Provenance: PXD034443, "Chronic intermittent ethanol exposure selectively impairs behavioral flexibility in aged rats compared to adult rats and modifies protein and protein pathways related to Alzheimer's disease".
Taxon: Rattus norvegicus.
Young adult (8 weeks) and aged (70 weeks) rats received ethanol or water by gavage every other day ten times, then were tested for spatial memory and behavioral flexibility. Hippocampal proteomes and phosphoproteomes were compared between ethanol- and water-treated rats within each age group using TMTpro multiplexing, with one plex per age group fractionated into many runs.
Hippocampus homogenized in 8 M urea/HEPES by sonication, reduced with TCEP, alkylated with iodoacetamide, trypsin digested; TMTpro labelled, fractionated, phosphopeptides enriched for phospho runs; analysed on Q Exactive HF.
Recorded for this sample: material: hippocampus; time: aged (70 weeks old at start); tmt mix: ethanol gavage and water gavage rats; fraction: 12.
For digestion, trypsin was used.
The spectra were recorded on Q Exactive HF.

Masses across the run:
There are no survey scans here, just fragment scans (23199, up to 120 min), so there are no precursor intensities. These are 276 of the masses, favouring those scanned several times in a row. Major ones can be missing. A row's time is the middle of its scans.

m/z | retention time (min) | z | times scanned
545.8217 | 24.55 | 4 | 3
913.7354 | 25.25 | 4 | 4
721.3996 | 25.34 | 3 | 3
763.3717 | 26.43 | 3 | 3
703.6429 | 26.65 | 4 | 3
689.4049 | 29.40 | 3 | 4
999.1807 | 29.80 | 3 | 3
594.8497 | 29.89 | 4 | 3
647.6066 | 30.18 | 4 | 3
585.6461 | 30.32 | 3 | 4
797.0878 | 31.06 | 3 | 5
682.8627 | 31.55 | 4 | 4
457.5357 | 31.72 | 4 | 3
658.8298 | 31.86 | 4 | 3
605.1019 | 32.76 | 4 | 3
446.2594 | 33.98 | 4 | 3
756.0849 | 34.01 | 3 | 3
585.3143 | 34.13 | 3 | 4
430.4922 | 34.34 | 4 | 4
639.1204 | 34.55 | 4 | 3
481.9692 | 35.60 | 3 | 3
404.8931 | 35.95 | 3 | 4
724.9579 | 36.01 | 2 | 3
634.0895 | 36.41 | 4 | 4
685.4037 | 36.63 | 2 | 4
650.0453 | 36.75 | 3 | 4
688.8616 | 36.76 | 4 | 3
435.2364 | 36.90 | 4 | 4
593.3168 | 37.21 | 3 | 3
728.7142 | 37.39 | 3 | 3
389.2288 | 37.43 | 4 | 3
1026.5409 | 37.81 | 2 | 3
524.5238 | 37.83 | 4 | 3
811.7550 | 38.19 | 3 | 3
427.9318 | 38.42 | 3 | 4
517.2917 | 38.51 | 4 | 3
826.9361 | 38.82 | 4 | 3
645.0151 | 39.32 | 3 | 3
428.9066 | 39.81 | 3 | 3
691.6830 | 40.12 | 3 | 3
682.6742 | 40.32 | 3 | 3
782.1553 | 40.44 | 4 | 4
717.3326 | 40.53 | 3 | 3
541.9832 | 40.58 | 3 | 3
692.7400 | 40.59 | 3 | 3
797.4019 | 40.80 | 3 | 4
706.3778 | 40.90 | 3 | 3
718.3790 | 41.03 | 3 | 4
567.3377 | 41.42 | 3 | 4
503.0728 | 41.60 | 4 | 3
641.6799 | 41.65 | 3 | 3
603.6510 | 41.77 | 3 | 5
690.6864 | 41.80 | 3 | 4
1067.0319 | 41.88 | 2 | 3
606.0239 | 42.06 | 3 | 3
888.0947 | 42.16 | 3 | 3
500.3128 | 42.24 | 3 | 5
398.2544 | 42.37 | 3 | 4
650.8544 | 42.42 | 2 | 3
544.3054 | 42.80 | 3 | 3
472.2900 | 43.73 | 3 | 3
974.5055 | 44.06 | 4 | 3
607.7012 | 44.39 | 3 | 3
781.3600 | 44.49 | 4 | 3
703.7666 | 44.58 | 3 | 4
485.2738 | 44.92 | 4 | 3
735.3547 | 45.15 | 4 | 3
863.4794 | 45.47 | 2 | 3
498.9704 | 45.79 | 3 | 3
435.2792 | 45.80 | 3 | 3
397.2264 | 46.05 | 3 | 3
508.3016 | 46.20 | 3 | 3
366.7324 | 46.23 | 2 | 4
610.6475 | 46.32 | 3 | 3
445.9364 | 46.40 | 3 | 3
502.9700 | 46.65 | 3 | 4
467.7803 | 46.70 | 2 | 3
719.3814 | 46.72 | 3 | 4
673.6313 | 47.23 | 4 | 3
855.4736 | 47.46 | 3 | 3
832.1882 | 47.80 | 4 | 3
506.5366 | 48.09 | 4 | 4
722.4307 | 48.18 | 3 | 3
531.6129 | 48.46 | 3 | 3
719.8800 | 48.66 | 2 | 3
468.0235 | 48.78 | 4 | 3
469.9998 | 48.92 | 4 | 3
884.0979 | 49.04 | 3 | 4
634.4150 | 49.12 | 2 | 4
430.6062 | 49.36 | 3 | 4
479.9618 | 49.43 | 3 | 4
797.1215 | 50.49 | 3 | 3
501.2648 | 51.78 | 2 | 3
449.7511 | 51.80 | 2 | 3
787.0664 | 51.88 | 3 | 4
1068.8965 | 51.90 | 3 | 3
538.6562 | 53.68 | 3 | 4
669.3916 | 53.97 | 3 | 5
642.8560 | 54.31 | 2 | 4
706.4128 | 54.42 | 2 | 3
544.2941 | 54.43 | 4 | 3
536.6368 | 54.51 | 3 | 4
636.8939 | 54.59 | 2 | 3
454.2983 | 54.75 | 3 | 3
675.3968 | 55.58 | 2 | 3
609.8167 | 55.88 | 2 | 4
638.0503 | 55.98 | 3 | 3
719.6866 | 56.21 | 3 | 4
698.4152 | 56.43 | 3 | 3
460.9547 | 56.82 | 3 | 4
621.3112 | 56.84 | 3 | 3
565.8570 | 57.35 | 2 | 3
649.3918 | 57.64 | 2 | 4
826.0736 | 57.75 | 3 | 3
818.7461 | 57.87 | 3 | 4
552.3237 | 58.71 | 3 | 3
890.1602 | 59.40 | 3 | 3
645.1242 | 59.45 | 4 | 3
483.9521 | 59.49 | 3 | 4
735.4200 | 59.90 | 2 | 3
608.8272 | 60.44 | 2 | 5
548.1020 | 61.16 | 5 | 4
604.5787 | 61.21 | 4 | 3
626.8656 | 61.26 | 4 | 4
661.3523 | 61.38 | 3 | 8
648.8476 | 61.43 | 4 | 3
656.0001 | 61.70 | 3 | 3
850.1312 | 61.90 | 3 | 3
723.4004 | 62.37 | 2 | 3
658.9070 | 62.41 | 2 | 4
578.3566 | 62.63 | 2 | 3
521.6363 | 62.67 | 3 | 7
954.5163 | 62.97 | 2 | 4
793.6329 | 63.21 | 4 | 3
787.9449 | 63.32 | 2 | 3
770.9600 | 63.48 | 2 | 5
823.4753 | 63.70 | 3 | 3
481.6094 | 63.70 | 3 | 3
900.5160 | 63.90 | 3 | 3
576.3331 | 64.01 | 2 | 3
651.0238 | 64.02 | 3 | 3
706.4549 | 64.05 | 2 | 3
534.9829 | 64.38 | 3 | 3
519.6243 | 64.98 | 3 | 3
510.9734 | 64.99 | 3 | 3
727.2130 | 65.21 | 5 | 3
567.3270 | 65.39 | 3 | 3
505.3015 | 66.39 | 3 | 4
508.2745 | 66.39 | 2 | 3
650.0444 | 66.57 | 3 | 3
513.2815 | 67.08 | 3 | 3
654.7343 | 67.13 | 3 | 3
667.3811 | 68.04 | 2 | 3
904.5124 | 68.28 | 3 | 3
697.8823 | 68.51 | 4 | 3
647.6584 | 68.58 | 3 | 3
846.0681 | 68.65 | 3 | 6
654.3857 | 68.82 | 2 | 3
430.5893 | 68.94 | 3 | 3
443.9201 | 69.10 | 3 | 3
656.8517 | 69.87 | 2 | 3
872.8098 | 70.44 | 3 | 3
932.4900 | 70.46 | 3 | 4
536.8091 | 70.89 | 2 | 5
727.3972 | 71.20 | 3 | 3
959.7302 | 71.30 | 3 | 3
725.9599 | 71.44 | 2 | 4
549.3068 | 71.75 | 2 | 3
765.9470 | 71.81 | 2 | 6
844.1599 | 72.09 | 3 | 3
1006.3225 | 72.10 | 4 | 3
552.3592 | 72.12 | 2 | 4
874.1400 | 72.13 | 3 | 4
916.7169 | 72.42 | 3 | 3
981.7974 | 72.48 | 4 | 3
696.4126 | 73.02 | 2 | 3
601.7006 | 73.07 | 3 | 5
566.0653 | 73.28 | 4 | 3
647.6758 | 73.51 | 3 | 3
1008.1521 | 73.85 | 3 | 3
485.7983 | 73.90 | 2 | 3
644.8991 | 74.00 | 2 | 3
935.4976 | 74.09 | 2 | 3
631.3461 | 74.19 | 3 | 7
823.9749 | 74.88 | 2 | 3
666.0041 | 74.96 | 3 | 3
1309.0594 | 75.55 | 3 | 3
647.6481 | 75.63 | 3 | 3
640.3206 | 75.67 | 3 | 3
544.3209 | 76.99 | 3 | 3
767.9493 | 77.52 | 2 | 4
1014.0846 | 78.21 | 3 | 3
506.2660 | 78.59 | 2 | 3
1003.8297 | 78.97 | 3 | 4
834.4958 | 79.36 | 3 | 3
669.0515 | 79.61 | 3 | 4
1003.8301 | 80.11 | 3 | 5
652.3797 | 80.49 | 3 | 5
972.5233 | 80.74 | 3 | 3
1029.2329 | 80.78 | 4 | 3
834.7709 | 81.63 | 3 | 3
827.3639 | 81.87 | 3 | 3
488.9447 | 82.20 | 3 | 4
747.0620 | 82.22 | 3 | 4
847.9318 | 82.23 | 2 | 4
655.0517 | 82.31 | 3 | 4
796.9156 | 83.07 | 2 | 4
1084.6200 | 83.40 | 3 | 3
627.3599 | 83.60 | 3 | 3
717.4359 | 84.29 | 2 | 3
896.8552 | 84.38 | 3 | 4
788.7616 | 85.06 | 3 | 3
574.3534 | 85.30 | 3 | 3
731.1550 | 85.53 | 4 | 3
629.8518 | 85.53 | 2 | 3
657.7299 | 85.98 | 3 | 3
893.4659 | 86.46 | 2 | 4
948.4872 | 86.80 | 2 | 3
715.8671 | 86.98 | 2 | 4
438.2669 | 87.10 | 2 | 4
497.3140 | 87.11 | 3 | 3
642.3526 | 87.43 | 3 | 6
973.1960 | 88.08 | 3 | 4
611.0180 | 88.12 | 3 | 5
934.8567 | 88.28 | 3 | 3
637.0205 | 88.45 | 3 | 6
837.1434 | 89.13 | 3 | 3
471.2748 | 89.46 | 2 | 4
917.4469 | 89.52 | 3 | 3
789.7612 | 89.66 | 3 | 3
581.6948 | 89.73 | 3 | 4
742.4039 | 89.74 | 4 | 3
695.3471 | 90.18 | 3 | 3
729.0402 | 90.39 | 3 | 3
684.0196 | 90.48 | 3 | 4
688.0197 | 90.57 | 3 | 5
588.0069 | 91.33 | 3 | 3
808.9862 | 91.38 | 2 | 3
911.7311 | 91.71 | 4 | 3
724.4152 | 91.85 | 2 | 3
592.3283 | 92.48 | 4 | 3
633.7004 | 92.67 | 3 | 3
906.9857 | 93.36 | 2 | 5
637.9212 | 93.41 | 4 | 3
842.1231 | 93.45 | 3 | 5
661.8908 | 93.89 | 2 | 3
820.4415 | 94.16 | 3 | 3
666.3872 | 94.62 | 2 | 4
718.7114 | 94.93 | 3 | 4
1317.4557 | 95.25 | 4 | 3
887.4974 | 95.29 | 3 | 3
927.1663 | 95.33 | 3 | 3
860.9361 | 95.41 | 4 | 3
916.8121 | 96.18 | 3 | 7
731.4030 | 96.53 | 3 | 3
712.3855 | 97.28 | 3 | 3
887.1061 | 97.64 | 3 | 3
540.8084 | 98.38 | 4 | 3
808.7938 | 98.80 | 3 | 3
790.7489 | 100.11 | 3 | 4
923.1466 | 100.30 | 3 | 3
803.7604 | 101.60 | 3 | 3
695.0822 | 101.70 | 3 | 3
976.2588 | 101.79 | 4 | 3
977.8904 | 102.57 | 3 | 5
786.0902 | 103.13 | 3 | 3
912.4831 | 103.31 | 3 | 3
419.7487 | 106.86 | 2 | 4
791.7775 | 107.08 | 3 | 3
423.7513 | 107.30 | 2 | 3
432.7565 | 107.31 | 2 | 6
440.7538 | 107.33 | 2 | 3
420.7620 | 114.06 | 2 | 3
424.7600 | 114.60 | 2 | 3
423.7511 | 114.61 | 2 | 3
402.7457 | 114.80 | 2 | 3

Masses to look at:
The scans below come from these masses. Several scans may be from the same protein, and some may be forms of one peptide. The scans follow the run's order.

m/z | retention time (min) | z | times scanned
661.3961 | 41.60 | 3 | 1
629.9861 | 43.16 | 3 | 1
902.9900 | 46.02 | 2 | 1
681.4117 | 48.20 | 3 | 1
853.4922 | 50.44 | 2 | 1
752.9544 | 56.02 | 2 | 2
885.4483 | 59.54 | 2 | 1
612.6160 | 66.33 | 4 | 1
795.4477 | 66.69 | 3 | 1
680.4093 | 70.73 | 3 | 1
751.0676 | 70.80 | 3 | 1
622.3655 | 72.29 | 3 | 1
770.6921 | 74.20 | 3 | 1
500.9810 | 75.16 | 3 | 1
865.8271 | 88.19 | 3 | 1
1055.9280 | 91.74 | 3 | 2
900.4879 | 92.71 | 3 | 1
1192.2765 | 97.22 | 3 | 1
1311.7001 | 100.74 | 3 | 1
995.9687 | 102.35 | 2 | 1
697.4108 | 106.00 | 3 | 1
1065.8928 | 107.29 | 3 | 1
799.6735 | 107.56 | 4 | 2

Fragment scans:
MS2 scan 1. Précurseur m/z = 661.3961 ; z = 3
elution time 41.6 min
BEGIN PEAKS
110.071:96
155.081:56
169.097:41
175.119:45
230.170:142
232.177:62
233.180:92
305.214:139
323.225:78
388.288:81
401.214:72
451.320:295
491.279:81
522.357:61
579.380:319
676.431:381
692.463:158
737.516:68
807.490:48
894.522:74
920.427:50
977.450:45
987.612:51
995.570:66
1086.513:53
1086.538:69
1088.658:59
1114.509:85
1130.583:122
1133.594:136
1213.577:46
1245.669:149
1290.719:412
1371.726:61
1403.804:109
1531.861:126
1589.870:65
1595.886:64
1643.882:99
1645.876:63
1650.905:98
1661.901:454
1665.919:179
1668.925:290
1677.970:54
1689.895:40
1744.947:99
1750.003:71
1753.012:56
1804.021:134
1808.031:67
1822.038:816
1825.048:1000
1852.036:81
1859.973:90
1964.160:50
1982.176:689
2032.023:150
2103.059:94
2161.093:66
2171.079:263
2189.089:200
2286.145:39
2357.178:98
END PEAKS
Potential peptides:
#1 [TMTpro]-K[TMTpro]SYTSDLQK[TMTpro] | 99%
From: LIM domain 7 (Lmo7, A0ABK0LP56)
Annotated peaks: 305.214 (intact tag) | 451.320 (y1) | 579.380 (y2) | 692.463 (y3) | 737.516 (b1) | 807.490 (y4) | 894.522 (y5) | 987.612 (b3) | 995.570 (y6) | 1088.658 (b4) | 1245.669 (y8) | 1290.719 (b6) | 1403.804 (b7) | 1531.861 (b8) | 1982.176 (parent)

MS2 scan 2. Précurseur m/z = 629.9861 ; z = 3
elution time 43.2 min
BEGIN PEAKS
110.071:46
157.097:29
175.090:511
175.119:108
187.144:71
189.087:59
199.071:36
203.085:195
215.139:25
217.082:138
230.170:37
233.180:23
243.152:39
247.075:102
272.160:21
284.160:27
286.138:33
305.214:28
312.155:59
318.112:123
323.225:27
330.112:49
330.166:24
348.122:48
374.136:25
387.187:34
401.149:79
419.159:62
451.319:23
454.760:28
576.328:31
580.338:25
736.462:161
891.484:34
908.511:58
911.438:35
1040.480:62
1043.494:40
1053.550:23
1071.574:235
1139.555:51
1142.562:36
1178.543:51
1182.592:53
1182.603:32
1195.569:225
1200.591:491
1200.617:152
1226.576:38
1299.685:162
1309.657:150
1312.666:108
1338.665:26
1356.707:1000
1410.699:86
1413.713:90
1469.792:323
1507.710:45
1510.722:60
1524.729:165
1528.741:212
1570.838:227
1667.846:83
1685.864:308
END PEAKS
Potential peptides:
#1 AMDTLGVEYGDK[TMTpro]ER | 99%
From: Guanine nucleotide-binding protein G(o) subunit alpha (Gnao1, P59215)
Annotated peaks: 157.097 (int GV) | 175.090 (a2) | 175.119 (y1) | 187.144 (int TL-CO) | 189.087 (int DT-CO) | 199.071 (int DT-H2O) | 203.085 (b2) | 215.139 (int TL) | 217.082 (int DT) | 247.075 (int MD) | 272.160 (int TLG) | 286.138 (int GVE) | 305.214 (intact tag) | 312.155 (int DTL-H2O) | 318.112 (b3) | 330.112 (int MDT-H2O) | 330.166 (int DTL) | 348.122 (int MDT) | 387.187 (int DTLG) | 401.149 (b4-H2O) | 419.159 (b4) | 454.760 (y5(2+)) | 736.462 (y3) | 891.484 (y5-NH3) | 908.511 (y5) | 1071.574 (y6) | 1182.603 (y7-H2O) | 1200.617 (y7) | 1299.685 (y8) | 1356.707 (y9) | 1469.792 (y10) | 1570.838 (y11) | 1667.846 (y12-H2O) | 1685.864 (y12)

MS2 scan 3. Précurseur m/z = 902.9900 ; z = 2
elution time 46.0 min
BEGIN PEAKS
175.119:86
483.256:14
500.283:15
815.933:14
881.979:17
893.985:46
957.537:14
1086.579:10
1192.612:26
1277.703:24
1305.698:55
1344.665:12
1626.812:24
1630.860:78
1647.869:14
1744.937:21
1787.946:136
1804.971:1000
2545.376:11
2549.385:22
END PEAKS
Potential peptides:
#1 [TMTpro]-REEESSGLLPIDR | 99%
From: LIM domain 7 (Lmo7, A0ABK0LP56)
Annotated peaks: 175.119 (y1) | 483.256 (y4-NH3) | 500.283 (y4) | 815.933 (b12(2+)) | 893.985 (parent-H2O(2+)) | 957.537 (y9) | 1086.579 (y10) | 1192.612 (b8) | 1277.703 (a9) | 1305.698 (b9) | 1344.665 (y12) | 1630.860 (b12) | 1804.971 (parent)

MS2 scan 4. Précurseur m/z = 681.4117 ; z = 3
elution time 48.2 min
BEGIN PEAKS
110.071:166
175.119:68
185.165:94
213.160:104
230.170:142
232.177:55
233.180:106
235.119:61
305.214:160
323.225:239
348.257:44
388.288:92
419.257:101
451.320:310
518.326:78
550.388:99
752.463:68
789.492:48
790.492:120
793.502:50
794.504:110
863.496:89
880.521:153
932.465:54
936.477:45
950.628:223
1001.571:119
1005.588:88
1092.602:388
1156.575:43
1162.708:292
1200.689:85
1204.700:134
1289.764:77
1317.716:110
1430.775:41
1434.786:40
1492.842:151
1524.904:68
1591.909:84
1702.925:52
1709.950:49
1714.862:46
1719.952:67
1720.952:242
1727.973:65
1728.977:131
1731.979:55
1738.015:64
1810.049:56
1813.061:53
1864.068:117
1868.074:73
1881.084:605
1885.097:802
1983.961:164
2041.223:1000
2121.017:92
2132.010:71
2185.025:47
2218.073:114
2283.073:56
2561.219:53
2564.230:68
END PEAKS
Potential peptides:
#1 [TMTpro]-NVK[TMTpro]PDQW[Oxidation]VK[TMTpro] | 90%
From: Aminopeptidase (Npepps, F1M9V7)
Annotated peaks: 305.214 (intact tag) | 419.257 (b1) | 451.320 (y1) | 518.326 (b2) | 550.388 (y2) | 752.463 (y3) | 863.496 (y4-NH3) | 880.521 (y4) | 950.628 (b3) | 1092.602 (y6) | 1162.708 (b5) | 1492.842 (b7) | 1524.904 (y7) | 1591.909 (b8)

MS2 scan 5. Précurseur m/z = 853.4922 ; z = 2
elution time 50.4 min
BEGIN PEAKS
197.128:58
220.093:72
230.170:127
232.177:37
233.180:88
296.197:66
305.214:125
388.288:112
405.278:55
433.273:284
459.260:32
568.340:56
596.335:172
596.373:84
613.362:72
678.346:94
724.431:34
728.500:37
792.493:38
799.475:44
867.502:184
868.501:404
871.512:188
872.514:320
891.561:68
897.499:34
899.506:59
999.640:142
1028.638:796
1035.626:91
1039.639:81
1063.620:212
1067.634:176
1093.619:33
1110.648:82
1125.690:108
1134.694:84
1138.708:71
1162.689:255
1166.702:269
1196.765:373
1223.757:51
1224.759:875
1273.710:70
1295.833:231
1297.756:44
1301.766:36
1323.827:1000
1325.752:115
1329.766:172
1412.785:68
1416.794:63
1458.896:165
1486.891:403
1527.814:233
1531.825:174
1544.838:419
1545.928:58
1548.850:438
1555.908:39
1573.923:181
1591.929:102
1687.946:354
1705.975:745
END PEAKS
Potential peptides:
#1 [TMTpro]-QYK[TMTpro]PVVYSN | 99%
From: Guanine nucleotide-binding protein G(o) subunit alpha (Gnao1, P59215)
Annotated peaks: 220.093 (y2) | 296.197 (int PVV) | 305.214 (intact tag) | 405.278 (a1) | 433.273 (b1) | 459.260 (int PVVY) | 568.340 (a2) | 596.335 (b2) | 678.346 (y6) | 728.500 (int K[TMTpro]PVV) | 792.493 (int YK[TMTpro]PV) | 1028.638 (b3) | 1093.619 (y7-NH3) | 1110.648 (y7) | 1125.690 (b4) | 1196.765 (a5) | 1224.759 (b5) | 1273.710 (y8) | 1295.833 (a6) | 1323.827 (b6) | 1458.896 (a7) | 1486.891 (b7) | 1545.928 (a8) | 1555.908 (b8-H2O) | 1573.923 (b8) | 1705.975 (parent)

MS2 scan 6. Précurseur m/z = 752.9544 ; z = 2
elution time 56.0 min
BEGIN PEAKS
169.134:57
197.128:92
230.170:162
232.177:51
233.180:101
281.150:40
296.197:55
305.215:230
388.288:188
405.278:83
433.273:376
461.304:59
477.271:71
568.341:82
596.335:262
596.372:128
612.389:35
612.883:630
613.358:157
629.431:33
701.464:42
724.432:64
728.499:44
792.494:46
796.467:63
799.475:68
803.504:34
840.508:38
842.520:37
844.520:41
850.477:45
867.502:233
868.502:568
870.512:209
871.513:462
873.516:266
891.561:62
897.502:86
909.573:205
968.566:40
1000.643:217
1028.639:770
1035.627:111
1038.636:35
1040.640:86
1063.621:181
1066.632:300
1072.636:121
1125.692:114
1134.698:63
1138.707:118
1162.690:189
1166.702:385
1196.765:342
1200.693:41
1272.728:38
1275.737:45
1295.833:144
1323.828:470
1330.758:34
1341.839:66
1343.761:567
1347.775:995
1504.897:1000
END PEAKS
Compared with scan 5, this peptide measures about 201.08 Da lighter. Recurring here: scan 5's b1, b2, b3, b4 and b6. Shifted by that mass: scan 5's y6 to 477.271 (y4 here), y7 to 909.573 (y5 here), y8 to 1072.636 (y6 here).
Potential peptides:
#1 [TMTpro]-QYK[TMTpro]PVVY | 98%
From: Guanine nucleotide-binding protein G(o) subunit alpha (Gnao1, P59215)
Annotated peaks: 281.150 (y2) | 296.197 (int PVV) | 305.215 (intact tag) | 405.278 (a1) | 433.273 (b1) | 477.271 (y4) | 568.341 (a2) | 596.335 (b2) | 612.883 (b5(2+)) | 629.431 (int K[TMTpro]PV) | 728.499 (int K[TMTpro]PVV) | 792.494 (int YK[TMTpro]PV) | 909.573 (y5) | 1000.643 (a3) | 1028.639 (b3) | 1072.636 (y6) | 1125.692 (b4) | 1295.833 (a6) | 1323.828 (b6) | 1504.897 (parent)

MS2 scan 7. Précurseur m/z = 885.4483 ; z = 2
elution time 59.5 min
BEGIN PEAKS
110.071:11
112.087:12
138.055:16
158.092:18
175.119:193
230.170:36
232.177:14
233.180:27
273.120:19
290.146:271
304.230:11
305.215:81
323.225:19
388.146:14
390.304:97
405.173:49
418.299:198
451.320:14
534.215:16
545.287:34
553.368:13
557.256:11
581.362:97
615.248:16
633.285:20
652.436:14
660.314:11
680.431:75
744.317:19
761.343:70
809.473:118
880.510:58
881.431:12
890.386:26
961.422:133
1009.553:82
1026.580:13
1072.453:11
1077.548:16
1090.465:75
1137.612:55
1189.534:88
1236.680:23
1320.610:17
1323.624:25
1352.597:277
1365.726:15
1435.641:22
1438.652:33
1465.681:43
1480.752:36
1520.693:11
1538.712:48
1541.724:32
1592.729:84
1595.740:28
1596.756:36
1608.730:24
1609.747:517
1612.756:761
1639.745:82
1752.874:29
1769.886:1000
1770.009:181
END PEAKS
Potential peptides:
#1 [TMTpro]-IYVEAEQVEDDR | 99%
From: Aminopeptidase (Npepps, F1M9V7)
Annotated peaks: 112.087 (imm(R-NH3)) | 158.092 (y1-NH3) | 175.119 (y1) | 273.120 (y2-NH3) | 290.146 (y2) | 305.215 (intact tag) | 388.146 (y3-NH3) | 390.304 (a1) | 405.173 (y3) | 418.299 (b1) | 534.215 (y4) | 553.368 (a2) | 581.362 (b2) | 633.285 (y5) | 652.436 (a3) | 680.431 (b3) | 744.317 (y6-NH3) | 761.343 (y6) | 809.473 (b4) | 880.510 (b5) | 890.386 (y7) | 961.422 (y8) | 1009.553 (b6) | 1072.453 (y9-H2O) | 1090.465 (y9) | 1137.612 (b7) | 1189.534 (y10) | 1236.680 (b8) | 1352.597 (y11) | 1365.726 (b9) | 1480.752 (b10) | 1769.886 (parent)

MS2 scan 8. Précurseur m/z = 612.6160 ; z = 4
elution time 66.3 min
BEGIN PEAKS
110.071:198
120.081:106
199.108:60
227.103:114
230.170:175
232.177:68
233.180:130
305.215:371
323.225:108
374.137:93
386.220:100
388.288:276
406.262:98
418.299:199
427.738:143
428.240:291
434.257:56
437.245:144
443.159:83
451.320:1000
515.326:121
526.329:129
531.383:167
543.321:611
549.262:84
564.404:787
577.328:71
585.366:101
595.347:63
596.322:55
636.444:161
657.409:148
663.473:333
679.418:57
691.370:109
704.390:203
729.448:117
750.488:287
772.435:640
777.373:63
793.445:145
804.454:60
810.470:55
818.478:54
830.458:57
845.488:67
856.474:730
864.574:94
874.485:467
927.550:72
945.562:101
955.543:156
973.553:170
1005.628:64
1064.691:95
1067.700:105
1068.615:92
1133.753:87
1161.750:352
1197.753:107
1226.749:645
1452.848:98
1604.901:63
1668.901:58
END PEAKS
Potential peptides:
#1 [TMTpro]-ILM[Oxidation]DK[TMTpro]PEM[Oxidation]SVVLK[TMTpro] | 99%
From: Aminopeptidase (Npepps, F1M9V7)
Annotated peaks: 305.215 (intact tag) | 374.137 (int PEM[Oxidation]) | 418.299 (b1) | 451.320 (y1) | 531.383 (b2) | 564.404 (y2) | 663.473 (y3) | 729.448 (b4-CH4SO) | 793.445 (b4) | 1161.750 (b5-CH4SO)

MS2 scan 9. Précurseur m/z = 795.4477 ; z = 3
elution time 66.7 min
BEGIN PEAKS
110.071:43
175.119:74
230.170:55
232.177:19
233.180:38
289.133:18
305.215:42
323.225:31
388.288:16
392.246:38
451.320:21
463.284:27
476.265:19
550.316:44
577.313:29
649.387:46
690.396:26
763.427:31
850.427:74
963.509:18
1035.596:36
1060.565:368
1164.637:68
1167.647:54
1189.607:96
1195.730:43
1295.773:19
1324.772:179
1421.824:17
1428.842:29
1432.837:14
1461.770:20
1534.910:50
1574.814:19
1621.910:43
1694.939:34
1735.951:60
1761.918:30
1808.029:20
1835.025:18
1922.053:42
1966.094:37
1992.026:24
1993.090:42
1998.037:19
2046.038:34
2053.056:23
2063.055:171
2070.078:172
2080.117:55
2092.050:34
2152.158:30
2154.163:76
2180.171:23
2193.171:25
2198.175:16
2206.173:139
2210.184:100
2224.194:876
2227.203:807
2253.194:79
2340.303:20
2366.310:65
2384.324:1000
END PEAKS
Potential peptides:
#1 [TMTpro]-SASVNK[TMTpro]EPIC[Carbamidomethyl]LTGIMR | 99%
From: LIM domain 7 (Lmo7, A0ABK0LP56)
Annotated peaks: 175.119 (y1) | 289.133 (y2-NH3) | 305.215 (intact tag) | 392.246 (b1) | 463.284 (b2) | 476.265 (y4) | 550.316 (b3) | 577.313 (y5) | 649.387 (b4) | 690.396 (y6) | 763.427 (b5) | 850.427 (y7) | 963.509 (y8) | 1060.565 (y9) | 1189.607 (y10) | 1195.730 (b6) | 1324.772 (b7) | 1421.824 (b8) | 1534.910 (b9) | 1621.910 (y11) | 1694.939 (b10) | 1735.951 (y12) | 1808.029 (b11) | 1835.025 (y13) | 1922.053 (y14) | 1966.094 (b13) | 1993.090 (y15) | 2384.324 (parent)

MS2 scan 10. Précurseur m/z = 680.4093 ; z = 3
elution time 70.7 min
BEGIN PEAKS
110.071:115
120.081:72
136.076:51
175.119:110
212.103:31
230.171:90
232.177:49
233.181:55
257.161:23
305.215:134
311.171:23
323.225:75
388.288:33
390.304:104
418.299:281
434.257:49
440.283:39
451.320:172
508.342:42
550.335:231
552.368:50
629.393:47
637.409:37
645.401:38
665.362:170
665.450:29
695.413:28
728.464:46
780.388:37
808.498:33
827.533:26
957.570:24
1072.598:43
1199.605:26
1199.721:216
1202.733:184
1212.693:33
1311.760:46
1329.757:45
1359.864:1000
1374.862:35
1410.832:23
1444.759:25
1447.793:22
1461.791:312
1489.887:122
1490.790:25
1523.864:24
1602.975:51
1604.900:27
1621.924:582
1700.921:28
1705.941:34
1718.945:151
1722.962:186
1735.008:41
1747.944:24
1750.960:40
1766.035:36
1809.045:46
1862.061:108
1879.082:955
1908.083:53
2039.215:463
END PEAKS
Potential peptides:
#1 [TMTpro]-LPNVVK[TMTpro]DDLYVR | 99%
From: LIM domain 7 (Lmo7, A0ABK0LP56)
Annotated peaks: 136.076 (imm(Y)) | 175.119 (y1) | 257.161 (y2-NH3) | 305.215 (intact tag) | 311.171 (int PNV) | 390.304 (a1) | 418.299 (b1) | 550.335 (y4) | 629.393 (b3) | 665.362 (y5) | 728.464 (b4) | 780.388 (y6) | 827.533 (b5) | 957.570 (int PNVVK[TMTpro]D) | 1212.693 (y7) | 1311.760 (y8) | 1374.862 (b7) | 1410.832 (y9) | 1489.887 (b8) | 1602.975 (b9) | 1604.900 (y11-NH3) | 1621.924 (y11) | 1766.035 (b10) | 2039.215 (parent)

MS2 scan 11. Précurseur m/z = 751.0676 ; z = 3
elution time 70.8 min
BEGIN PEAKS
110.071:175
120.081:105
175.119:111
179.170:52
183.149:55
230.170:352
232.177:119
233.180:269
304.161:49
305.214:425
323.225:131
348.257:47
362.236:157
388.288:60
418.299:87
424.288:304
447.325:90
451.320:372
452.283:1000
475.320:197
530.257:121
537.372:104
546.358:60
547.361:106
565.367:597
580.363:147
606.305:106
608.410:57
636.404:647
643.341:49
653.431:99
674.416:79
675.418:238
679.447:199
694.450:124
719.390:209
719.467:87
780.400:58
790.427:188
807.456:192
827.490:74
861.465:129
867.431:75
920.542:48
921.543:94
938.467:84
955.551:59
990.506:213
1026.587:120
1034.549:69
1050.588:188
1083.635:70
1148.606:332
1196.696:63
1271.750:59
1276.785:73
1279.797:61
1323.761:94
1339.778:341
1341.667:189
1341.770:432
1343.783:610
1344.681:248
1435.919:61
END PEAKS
Potential peptides:
#1 [TMTpro]-EDGIAAEIPLASHIPEER | 99%
From: LIM domain 7 (Lmo7, A0ABK0LP56)
Annotated peaks: 110.071 (imm(H)) | 175.119 (y1) | 304.161 (y2) | 305.214 (intact tag) | 530.257 (y4) | 606.305 (b3) | 643.341 (y5) | 719.390 (b4) | 780.400 (y6) | 790.427 (b5) | 861.465 (b6) | 867.431 (y7) | 938.467 (y8) | 990.506 (b7) | 1148.606 (y10)

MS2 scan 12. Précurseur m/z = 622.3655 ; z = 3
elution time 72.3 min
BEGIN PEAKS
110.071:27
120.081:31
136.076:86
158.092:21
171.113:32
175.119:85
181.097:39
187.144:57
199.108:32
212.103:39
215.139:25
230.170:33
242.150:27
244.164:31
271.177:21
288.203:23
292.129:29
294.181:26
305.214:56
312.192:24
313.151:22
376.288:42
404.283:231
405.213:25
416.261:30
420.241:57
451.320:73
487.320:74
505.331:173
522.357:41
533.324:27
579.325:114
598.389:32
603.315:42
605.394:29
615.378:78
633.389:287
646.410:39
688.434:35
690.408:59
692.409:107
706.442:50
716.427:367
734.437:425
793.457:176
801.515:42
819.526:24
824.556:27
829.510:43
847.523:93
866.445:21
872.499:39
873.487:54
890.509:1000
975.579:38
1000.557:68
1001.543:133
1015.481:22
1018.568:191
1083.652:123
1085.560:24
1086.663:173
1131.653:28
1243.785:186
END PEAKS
Potential peptides:
#1 [TMTpro]-VTQTLQPTLYQIR | 99%
From: Protein flightless-1 homolog (Flii, Q5RKI5)
Annotated peaks: 136.076 (imm(Y)) | 158.092 (y1-NH3) | 171.113 (int PT-CO) | 175.119 (y1) | 181.097 (int PT-H2O) | 187.144 (int TL-CO) | 199.108 (int PT) | 215.139 (int TL) | 242.150 (int LQ) | 271.177 (y2-NH3) | 288.203 (y2) | 292.129 (int YQ) | 294.181 (int PTL-H2O) | 305.214 (intact tag) | 312.192 (int PTL) | 376.288 (a1) | 404.283 (b1) | 405.213 (int LYQ) | 416.261 (y3) | 487.320 (b2-H2O) | 505.331 (b2) | 579.325 (y4) | 603.315 (int PTLYQ) | 605.394 (a3) | 615.378 (b3-H2O) | 633.389 (b3) | 692.409 (y5) | 706.442 (a4) | 716.427 (b4-H2O) | 734.437 (b4) | 793.457 (y6) | 819.526 (a5) | 829.510 (b5-H2O) | 847.523 (b5) | 872.499 (y7-H2O) | 873.487 (y7-NH3) | 890.509 (y7) | 975.579 (b6) | 1000.557 (y8-H2O) | 1001.543 (y8-NH3) | 1018.568 (y8) | 1131.653 (y9)

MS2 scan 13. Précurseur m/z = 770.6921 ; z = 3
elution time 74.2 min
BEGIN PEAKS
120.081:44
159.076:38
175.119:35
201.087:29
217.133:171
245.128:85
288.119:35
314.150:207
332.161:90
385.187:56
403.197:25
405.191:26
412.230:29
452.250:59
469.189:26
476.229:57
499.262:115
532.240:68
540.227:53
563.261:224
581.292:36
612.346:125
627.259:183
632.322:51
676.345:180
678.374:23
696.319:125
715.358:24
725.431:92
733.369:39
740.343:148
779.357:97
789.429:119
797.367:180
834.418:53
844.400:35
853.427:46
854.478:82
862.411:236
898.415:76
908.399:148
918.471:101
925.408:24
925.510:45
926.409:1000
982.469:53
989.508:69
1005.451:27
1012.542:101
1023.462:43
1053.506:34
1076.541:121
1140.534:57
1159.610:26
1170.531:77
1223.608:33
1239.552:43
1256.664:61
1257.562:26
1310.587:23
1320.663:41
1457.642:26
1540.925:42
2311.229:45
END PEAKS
Potential peptides:
#1 [TMTpro]-M[Oxidation]EDTEPFSAELLSAMM[Dioxidation]R | 50%
#2 [TMTpro]-M[Oxidation]EDTEPFSAELLSAM[Dioxidation]MR | 40%
Localization is not certain.
From: Guanine nucleotide-binding protein G(o) subunit alpha (Gnao1, P59215)
Annotated peaks for the first candidate: 120.081 (imm(F)) | 159.076 (int SA) | 175.119 (y1) | 201.087 (int AE) | 217.133 (int PF-CO) | 245.128 (int PF) | 288.119 (int SAE) | 314.150 (int PFS-H2O) | 332.161 (int PFS) | 403.197 (int PFSA) | 452.250 (b1) | 469.189 (y3) | 532.240 (int PFSAE) | 540.227 (y4) | 581.292 (b2) | 627.259 (y5) | 632.322 (b3-CH4SO) | 696.319 (b3) | 733.369 (b4-CH4SO) | 740.343 (y6) | 779.357 (b4-H2O) | 797.367 (b4) | 853.427 (y7) | 862.411 (b5-CH4SO) | 898.415 (a5) | 908.399 (b5-H2O) | 926.409 (b5) | 982.469 (y8) | 1005.451 (b6-H2O) | 1023.462 (b6) | 1053.506 (y9) | 1140.534 (y10) | 1170.531 (b7) | 1239.552 (b8-H2O) | 1257.562 (b8) | 1310.587 (b9-H2O) | 1457.642 (b10)

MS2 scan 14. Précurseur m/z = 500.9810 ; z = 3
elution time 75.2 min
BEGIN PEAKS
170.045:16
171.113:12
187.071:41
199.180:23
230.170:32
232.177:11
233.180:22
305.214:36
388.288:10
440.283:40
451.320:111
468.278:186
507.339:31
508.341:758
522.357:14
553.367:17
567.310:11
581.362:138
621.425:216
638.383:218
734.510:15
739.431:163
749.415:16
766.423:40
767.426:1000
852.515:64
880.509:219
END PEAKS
Potential peptides:
#1 [TMTpro]-YIGEIIGK[TMTpro] | 70%
#2 [TMTpro]-YIGEILGK[TMTpro] | 30%
These differ only by I and L, which have the same mass.
From: ATP synthase F(0) complex subunit g, mitochondrial (Atp5mg, Q6PDU7)
Annotated peaks for the first candidate: 171.113 (int IG) | 187.071 (int GE) | 305.214 (intact tag) | 440.283 (a1) | 451.320 (y1) | 468.278 (b1) | 508.341 (y2) | 553.367 (a2) | 581.362 (b2) | 621.425 (y3) | 638.383 (b3) | 734.510 (y4) | 739.431 (a4) | 749.415 (b4-H2O) | 767.426 (b4) | 852.515 (a5) | 880.509 (b5)

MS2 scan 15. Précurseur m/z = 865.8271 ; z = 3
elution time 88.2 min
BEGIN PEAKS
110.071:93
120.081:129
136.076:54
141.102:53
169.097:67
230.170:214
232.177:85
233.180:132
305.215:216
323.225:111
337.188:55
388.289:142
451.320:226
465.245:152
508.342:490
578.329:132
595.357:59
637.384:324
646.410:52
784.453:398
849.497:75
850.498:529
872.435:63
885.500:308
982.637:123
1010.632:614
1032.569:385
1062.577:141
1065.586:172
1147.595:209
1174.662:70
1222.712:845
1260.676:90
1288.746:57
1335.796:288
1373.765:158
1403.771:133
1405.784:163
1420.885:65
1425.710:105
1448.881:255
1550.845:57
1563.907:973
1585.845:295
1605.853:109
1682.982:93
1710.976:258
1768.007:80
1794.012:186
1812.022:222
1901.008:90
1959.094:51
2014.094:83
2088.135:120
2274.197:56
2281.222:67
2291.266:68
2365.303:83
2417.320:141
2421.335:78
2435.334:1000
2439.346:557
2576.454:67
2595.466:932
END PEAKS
Potential peptides:
#1 [TMTpro]-C[Carbamidomethyl]LK[TMTpro]PDLLDFTFEGK[TMTpro] | 99%
From: Aminopeptidase (Npepps, F1M9V7)
Annotated peaks: 120.081 (imm(F)) | 305.215 (intact tag) | 451.320 (y1) | 465.245 (b1) | 508.342 (y2) | 578.329 (b2) | 637.384 (y3) | 784.453 (y4) | 885.500 (y5) | 982.637 (a3) | 1010.632 (b3) | 1032.569 (y6) | 1147.595 (y7) | 1222.712 (b5) | 1260.676 (y8) | 1335.796 (b6) | 1373.765 (y9) | 1420.885 (a7) | 1448.881 (b7) | 1563.907 (b8) | 1585.845 (y11) | 1682.982 (a9) | 1710.976 (b9) | 1794.012 (b10-H2O) | 1812.022 (b10) | 1959.094 (b11) | 2088.135 (b12) | 2595.466 (parent)

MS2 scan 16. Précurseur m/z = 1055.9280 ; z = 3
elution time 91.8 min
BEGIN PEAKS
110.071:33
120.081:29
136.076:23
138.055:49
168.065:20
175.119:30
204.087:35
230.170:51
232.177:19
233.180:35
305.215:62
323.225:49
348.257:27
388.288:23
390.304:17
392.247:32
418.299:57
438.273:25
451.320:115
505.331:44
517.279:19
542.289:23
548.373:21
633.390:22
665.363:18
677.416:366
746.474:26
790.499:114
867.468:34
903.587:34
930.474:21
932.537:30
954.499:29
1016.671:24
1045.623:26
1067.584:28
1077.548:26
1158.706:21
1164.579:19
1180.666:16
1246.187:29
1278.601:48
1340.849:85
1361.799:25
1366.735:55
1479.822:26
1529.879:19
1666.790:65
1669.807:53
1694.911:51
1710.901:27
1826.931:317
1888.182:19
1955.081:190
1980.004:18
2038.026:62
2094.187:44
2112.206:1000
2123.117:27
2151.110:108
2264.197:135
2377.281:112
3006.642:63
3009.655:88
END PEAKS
Potential peptides:
#1 [TMTpro]-SLC[Carbamidomethyl]TYFSDK[TMTpro]DPGGLLLLPEK[TMTpro] | 99%
From: Zinc finger ZZ-type and EF-hand domain containing 1 (Zzef1, D3ZG78)
Annotated peaks: 120.081 (imm(F)) | 136.076 (imm(Y)) | 305.215 (intact tag) | 392.247 (b1) | 438.273 (int PGGLL) | 451.320 (y1) | 505.331 (b2) | 665.363 (b3) | 677.416 (y3) | 790.499 (y4) | 903.587 (y5) | 1016.671 (y6) | 1045.623 (y14(2+)) | 1278.601 (b8) | 1340.849 (y10) | 1710.901 (b9) | 1888.182 (y12) | 1980.004 (b12)

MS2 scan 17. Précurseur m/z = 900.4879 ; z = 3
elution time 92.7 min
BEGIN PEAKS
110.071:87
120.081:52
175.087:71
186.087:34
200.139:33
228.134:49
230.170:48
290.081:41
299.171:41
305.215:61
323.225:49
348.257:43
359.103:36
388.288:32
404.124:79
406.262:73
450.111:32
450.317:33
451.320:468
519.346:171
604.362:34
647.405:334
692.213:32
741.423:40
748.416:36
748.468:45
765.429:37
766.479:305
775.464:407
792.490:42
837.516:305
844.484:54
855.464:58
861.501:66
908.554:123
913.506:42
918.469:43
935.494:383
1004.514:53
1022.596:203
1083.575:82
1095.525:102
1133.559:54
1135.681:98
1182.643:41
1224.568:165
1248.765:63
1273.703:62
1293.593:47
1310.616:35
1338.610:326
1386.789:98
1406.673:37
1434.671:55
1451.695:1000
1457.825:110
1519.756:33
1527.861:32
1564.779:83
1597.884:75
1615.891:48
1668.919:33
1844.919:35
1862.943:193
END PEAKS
Potential peptides:
#1 [TMTpro]-TIQQC[Carbamidomethyl]C[Carbamidomethyl]ENILLNAAW[Oxidation]LK[TMTpro] | 75%
From: Aminopeptidase (Npepps, F1M9V7), if the peptide is right
Annotated peaks: 186.087 (int NA) | 200.139 (int NI-CO) | 228.134 (int NI) | 290.081 (int C[Carbamidomethyl]E) | 299.171 (int LNA) | 305.215 (intact tag) | 404.124 (int C[Carbamidomethyl]EN) | 406.262 (b1) | 450.111 (int C[Carbamidomethyl]C[Carbamidomethyl]E) | 451.320 (y1) | 519.346 (b2) | 647.405 (b3) | 748.468 (y3-H2O) | 766.479 (y3) | 775.464 (b4) | 837.516 (y4) | 908.554 (y5) | 918.469 (b5-NH3) | 935.494 (b5) | 1022.596 (y6) | 1095.525 (b6) | 1135.681 (y7) | 1224.568 (b7) | 1248.765 (y8) | 1310.616 (a8) | 1338.610 (b8) | 1434.671 (b9-NH3) | 1451.695 (b9) | 1564.779 (b10) | 1844.919 (b13-H2O) | 1862.943 (b13)

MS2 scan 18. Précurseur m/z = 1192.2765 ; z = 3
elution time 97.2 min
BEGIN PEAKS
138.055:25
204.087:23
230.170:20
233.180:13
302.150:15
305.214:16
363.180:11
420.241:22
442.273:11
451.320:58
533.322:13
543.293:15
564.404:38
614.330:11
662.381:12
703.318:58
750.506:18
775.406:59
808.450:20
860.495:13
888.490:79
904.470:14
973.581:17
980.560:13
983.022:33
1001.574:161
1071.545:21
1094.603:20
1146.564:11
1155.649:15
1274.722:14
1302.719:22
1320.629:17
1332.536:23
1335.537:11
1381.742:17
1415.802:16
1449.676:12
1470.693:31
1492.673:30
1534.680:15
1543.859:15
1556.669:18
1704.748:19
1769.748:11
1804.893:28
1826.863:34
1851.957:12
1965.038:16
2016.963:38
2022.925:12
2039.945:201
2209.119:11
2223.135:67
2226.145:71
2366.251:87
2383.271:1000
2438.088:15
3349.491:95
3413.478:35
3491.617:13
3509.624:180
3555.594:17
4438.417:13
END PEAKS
Potential peptides:
#1 [TMTpro]-HFADLLPGFLQAVNDSC[Carbamidomethyl]YQNDDSVLK[TMTpro] | 99%
From: Importin 5 (Ipo5, A0ABK0LAL4)
Annotated peaks: 305.214 (intact tag) | 442.273 (b1) | 451.320 (y1) | 564.404 (y2) | 750.506 (y4) | 775.406 (b4) | 860.495 (a5) | 888.490 (b5) | 973.581 (a6) | 980.560 (y6) | 1001.574 (b6) | 1094.603 (y7) | 1155.649 (b8) | 1274.722 (a9) | 1302.719 (b9) | 1415.802 (b10) | 1543.859 (b11)

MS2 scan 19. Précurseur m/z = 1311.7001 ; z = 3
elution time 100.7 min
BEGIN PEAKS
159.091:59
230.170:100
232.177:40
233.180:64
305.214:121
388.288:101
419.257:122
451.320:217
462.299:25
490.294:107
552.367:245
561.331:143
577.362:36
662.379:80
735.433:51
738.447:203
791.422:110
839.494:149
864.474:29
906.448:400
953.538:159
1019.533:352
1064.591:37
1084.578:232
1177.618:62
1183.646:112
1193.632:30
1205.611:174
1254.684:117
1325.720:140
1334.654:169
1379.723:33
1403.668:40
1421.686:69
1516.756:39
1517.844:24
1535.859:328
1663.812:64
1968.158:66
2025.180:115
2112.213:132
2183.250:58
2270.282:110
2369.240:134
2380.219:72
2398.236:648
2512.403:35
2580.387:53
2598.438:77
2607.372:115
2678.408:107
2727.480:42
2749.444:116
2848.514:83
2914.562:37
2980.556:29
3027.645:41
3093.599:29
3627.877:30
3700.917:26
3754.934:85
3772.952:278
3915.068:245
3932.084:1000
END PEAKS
Potential peptides:
#1 [TMTpro]-NAATEDLWESLESASGK[TMTpro]PIAAVMNTWTK[TMTpro] | 99%
From: Aminopeptidase (Npepps, F1M9V7)
Annotated peaks: 159.091 (imm(W)) | 305.214 (intact tag) | 419.257 (b1) | 451.320 (y1) | 462.299 (a2) | 490.294 (b2) | 552.367 (y2) | 561.331 (b3) | 577.362 (int SGK[TMTpro]) | 662.379 (b4) | 738.447 (y3) | 791.422 (b5) | 839.494 (y4) | 906.448 (b6) | 953.538 (y5) | 1019.533 (b7) | 1084.578 (y6) | 1177.618 (a8) | 1183.646 (y7) | 1205.611 (b8) | 1254.684 (y8) | 1325.720 (y9) | 1334.654 (b9) | 1403.668 (b10-H2O) | 1421.686 (b10) | 1516.756 (b11-H2O) | 1517.844 (y11-H2O) | 1535.859 (y11) | 1663.812 (b12) | 1968.158 (y12) | 2025.180 (y13) | 2112.213 (y14) | 2183.250 (y15) | 2270.282 (y16) | 2380.219 (b17-H2O) | 2398.236 (b17) | 2512.403 (y18) | 2914.562 (y21) | 2980.556 (b23) | 3027.645 (y22)

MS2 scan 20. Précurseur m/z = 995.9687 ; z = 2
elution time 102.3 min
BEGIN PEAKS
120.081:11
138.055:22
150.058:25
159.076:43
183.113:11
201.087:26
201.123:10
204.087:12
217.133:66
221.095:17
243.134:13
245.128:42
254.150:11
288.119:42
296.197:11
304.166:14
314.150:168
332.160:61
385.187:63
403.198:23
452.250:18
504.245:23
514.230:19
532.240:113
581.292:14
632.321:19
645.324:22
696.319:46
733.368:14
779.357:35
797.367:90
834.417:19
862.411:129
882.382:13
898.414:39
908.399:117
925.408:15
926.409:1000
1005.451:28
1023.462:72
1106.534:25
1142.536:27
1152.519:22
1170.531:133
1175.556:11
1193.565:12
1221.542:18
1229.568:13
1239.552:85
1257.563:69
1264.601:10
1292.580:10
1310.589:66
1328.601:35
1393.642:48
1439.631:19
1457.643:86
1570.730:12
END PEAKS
Potential peptides:
#1 [TMTpro]-M[Oxidation]EDTEPFSAELLSAM | 99%
From: Guanine nucleotide-binding protein G(o) subunit alpha (Gnao1, P59215)
Annotated peaks: 120.081 (imm(F)) | 150.058 (y1) | 159.076 (int SA) | 183.113 (int LS-H2O) | 201.087 (int AE) | 201.123 (int LS) | 217.133 (int PF-CO) | 221.095 (y2) | 243.134 (int EL) | 245.128 (int PF) | 288.119 (int SAE) | 314.150 (int PFS-H2O) | 332.160 (int PFS) | 403.198 (y4-H2O) | 452.250 (b1) | 532.240 (int PFSAE) | 581.292 (b2) | 632.321 (b3-CH4SO) | 645.324 (y6-H2O) | 696.319 (b3) | 733.368 (b4-CH4SO) | 779.357 (b4-H2O) | 797.367 (b4) | 862.411 (b5-CH4SO) | 898.414 (a5) | 908.399 (b5-H2O) | 926.409 (b5) | 1005.451 (b6-H2O) | 1023.462 (b6) | 1106.534 (b7-CH4SO) | 1142.536 (a7) | 1152.519 (b7-H2O) | 1170.531 (b7) | 1193.565 (b8-CH4SO) | 1229.568 (a8) | 1239.552 (b8-H2O) | 1257.563 (b8) | 1264.601 (b9-CH4SO) | 1310.589 (b9-H2O) | 1328.601 (b9) | 1393.642 (b10-CH4SO) | 1439.631 (b10-H2O) | 1457.643 (b10) | 1570.730 (b11)

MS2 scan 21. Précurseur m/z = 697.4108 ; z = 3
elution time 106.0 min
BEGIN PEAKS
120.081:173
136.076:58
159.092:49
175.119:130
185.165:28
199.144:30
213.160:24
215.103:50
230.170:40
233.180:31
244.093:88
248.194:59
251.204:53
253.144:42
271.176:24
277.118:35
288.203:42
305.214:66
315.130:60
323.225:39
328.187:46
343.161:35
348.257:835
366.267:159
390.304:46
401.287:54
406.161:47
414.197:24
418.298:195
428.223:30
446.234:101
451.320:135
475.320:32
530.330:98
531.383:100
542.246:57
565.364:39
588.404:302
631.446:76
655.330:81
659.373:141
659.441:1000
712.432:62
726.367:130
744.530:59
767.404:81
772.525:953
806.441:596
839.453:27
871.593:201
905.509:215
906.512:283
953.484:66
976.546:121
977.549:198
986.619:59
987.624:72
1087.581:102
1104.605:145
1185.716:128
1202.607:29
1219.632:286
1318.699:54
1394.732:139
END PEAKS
Potential peptides:
#1 [TMTpro]-IIGALVDQAVFEELIR | 99%
From: TBC1 domain family member 8B (Tbc1d8b, A0A8I6A9P8)
Annotated peaks: 120.081 (imm(F)) | 175.119 (y1) | 185.165 (int LV-CO) | 213.160 (int LV) | 215.103 (int VD) | 244.093 (int DQ) | 271.176 (y2-NH3) | 277.118 (int FE) | 288.203 (y2) | 305.214 (intact tag) | 315.130 (int DQA) | 328.187 (int LVD) | 343.161 (int VDQ) | 390.304 (a1) | 401.287 (y3) | 406.161 (int FEE) | 414.197 (int VDQA) | 418.298 (b1) | 530.330 (y4) | 531.383 (b2) | 588.404 (b3) | 631.446 (a4) | 659.373 (y5) | 659.441 (b4) | 744.530 (a5) | 772.525 (b5) | 806.441 (y6) | 871.593 (b6) | 905.509 (y7) | 976.546 (y8) | 986.619 (b7) | 987.624 (b7+i) | 1087.581 (y9-NH3) | 1104.605 (y9) | 1185.716 (b9) | 1202.607 (y10-NH3) | 1219.632 (y10) | 1318.699 (y11)

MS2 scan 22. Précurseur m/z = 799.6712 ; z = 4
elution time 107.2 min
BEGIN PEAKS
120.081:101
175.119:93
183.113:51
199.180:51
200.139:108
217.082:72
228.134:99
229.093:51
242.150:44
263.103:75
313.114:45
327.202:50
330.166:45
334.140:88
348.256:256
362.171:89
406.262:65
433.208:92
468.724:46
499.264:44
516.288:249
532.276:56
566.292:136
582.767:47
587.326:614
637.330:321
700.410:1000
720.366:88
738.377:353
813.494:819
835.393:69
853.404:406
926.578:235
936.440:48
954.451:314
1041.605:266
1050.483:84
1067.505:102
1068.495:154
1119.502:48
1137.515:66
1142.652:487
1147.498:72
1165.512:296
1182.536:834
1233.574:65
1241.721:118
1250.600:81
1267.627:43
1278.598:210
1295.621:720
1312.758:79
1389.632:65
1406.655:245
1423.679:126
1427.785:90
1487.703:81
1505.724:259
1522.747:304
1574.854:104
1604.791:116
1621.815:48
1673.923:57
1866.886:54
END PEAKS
Potential peptides:
#1 [TMTpro]-TC[Carbamidomethyl]ATDTNNIQVVFDAVTDIIIANNLR | 99%
From: Guanine nucleotide-binding protein G(o) subunit alpha (Gnao1, P59215)
Annotated peaks: 120.081 (imm(F)) | 175.119 (y1) | 200.139 (int NI-CO) | 217.082 (int TD) | 228.134 (int NI) | 229.093 (int NN) | 242.150 (int IQ) | 263.103 (int FD) | 327.202 (int QVV) | 330.166 (int TDI) | 334.140 (int FDA) | 362.171 (int VFD) | 406.262 (b1) | 433.208 (int VFDA) | 499.264 (y4-NH3) | 516.288 (y4) | 566.292 (b2) | 587.326 (y5) | 637.330 (b3) | 700.410 (y6) | 720.366 (b4-H2O) | 738.377 (b4) | 813.494 (y7) | 835.393 (b5-H2O) | 853.404 (b5) | 926.578 (y8) | 936.440 (b6-H2O) | 954.451 (b6) | 1041.605 (y9) | 1050.483 (b7-H2O) | 1068.495 (b7) | 1142.652 (y10) | 1165.512 (b8-NH3) | 1182.536 (b8) | 1241.721 (y11) | 1267.627 (a9) | 1278.598 (b9-NH3) | 1295.621 (b9) | 1312.758 (y12) | 1406.655 (b10-NH3) | 1423.679 (b10) | 1427.785 (y13) | 1505.724 (b11-NH3) | 1522.747 (b11) | 1574.854 (y14) | 1604.791 (b12-NH3) | 1621.815 (b12) | 1673.923 (y15) | 1866.886 (b14-NH3)

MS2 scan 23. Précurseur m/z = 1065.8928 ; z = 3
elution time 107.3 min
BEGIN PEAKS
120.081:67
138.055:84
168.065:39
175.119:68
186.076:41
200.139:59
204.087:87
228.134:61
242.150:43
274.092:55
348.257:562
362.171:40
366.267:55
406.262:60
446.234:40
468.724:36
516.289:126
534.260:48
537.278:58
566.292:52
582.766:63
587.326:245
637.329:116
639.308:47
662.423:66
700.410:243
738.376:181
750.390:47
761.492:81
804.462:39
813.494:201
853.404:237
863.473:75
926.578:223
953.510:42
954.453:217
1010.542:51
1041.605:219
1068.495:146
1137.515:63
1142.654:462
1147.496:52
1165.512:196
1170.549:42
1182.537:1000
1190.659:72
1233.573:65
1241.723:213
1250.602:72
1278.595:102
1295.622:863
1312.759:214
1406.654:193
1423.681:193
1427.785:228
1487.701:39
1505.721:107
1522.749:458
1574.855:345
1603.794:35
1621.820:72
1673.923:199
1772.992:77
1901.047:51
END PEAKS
The same neutral mass as scan 22, at another charge and at about the same time. The peaks in common include scan 22's y8, y9, y10, y11, y12, y13, y14 and y15.
Potential peptides:
#1 [TMTpro]-TC[Carbamidomethyl]ATDTNNIQVVFDAVTDIIIANNLR | 99%
From: Guanine nucleotide-binding protein G(o) subunit alpha (Gnao1, P59215)
Annotated peaks: 120.081 (imm(F)) | 175.119 (y1) | 200.139 (int NI-CO) | 228.134 (int NI) | 242.150 (int IQ) | 362.171 (int VFD) | 406.262 (b1) | 516.289 (y4) | 566.292 (b2) | 587.326 (y5) | 637.329 (b3) | 700.410 (y6) | 738.376 (b4) | 813.494 (y7) | 853.404 (b5) | 926.578 (y8) | 954.453 (b6) | 1041.605 (y9) | 1068.495 (b7) | 1142.654 (y10) | 1165.512 (b8-NH3) | 1182.537 (b8) | 1241.723 (y11) | 1278.595 (b9-NH3) | 1295.622 (b9) | 1312.759 (y12) | 1406.654 (b10-NH3) | 1423.681 (b10) | 1427.785 (y13) | 1505.721 (b11-NH3) | 1522.749 (b11) | 1574.855 (y14) | 1603.794 (b12-H2O) | 1621.820 (b12) | 1673.923 (y15) | 1772.992 (y16) | 1901.047 (y17)

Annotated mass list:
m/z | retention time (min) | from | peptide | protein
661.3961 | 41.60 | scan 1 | [TMTpro]-K[TMTpro]SYTSDLQK[TMTpro] | Lmo7
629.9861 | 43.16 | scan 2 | AMDTLGVEYGDK[TMTpro]ER | Gnao1
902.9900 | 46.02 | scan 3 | [TMTpro]-REEESSGLLPIDR | Lmo7
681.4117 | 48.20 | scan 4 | [TMTpro]-NVK[TMTpro]PDQW[Oxidation]VK[TMTpro] | Npepps
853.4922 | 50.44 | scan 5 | [TMTpro]-QYK[TMTpro]PVVYSN | Gnao1
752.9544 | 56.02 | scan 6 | [TMTpro]-QYK[TMTpro]PVVY | Gnao1
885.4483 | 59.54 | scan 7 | [TMTpro]-IYVEAEQVEDDR | Npepps
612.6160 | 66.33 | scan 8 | [TMTpro]-ILM[Oxidation]DK[TMTpro]PEM[Oxidation]SVVLK[TMTpro] | Npepps
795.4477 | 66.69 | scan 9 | [TMTpro]-SASVNK[TMTpro]EPIC[Carbamidomethyl]LTGIMR | Lmo7
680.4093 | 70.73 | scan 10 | [TMTpro]-LPNVVK[TMTpro]DDLYVR | Lmo7
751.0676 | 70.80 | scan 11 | [TMTpro]-EDGIAAEIPLASHIPEER | Lmo7
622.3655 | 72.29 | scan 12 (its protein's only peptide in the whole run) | [TMTpro]-VTQTLQPTLYQIR | Flii (rests on one peptide)
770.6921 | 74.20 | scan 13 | [TMTpro]-M[Oxidation]EDTEPFSAELLSAMM[Dioxidation]R (site uncertain) | Gnao1
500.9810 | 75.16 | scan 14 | [TMTpro]-YIGEIIGK[TMTpro] (I or L uncertain) | Atp5mg
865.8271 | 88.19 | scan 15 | [TMTpro]-C[Carbamidomethyl]LK[TMTpro]PDLLDFTFEGK[TMTpro] | Npepps
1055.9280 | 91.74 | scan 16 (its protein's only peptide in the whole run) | [TMTpro]-SLC[Carbamidomethyl]TYFSDK[TMTpro]DPGGLLLLPEK[TMTpro] | Zzef1 (rests on one peptide)
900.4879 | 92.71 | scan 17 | [TMTpro]-TIQQC[Carbamidomethyl]C[Carbamidomethyl]ENILLNAAW[Oxidation]LK[TMTpro] (uncertain) | Npepps, if the peptide is right
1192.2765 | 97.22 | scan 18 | [TMTpro]-HFADLLPGFLQAVNDSC[Carbamidomethyl]YQNDDSVLK[TMTpro] | Ipo5
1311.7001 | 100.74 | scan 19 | [TMTpro]-NAATEDLWESLESASGK[TMTpro]PIAAVMNTWTK[TMTpro] | Npepps
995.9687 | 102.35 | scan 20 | [TMTpro]-M[Oxidation]EDTEPFSAELLSAM | Gnao1
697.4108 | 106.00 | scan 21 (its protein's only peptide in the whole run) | [TMTpro]-IIGALVDQAVFEELIR | Tbc1d8b (rests on one peptide)
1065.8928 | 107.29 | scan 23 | [TMTpro]-TC[Carbamidomethyl]ATDTNNIQVVFDAVTDIIIANNLR | Gnao1
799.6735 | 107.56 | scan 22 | [TMTpro]-TC[Carbamidomethyl]ATDTNNIQVVFDAVTDIIIANNLR | Gnao1

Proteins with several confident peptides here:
- Scans 1, 3, 9, 10 and 11: 5 peptides of LIM domain 7 (Lmo7, A0ABK0LP56). These scans cover residues 341-352, 698-706, 800-817, 1459-1471 and 1544-1559 of its 1729 residues.
- Scans 2, 5, 6, 13, 20, 22 and 23: 6 peptides of Guanine nucleotide-binding protein G(o) subunit alpha (Gnao1, P59215). These scans cover residues 68-76, 87-100, 114-130 and 324-349 of its 354 residues.
- Scans 4, 7, 8, 15 and 19: 5 peptides of Aminopeptidase (Npepps, F1M9V7). These scans cover residues 67-80, 473-500, 507-518 and 560-581 of its 920 residues. Scan 17 may belong here too.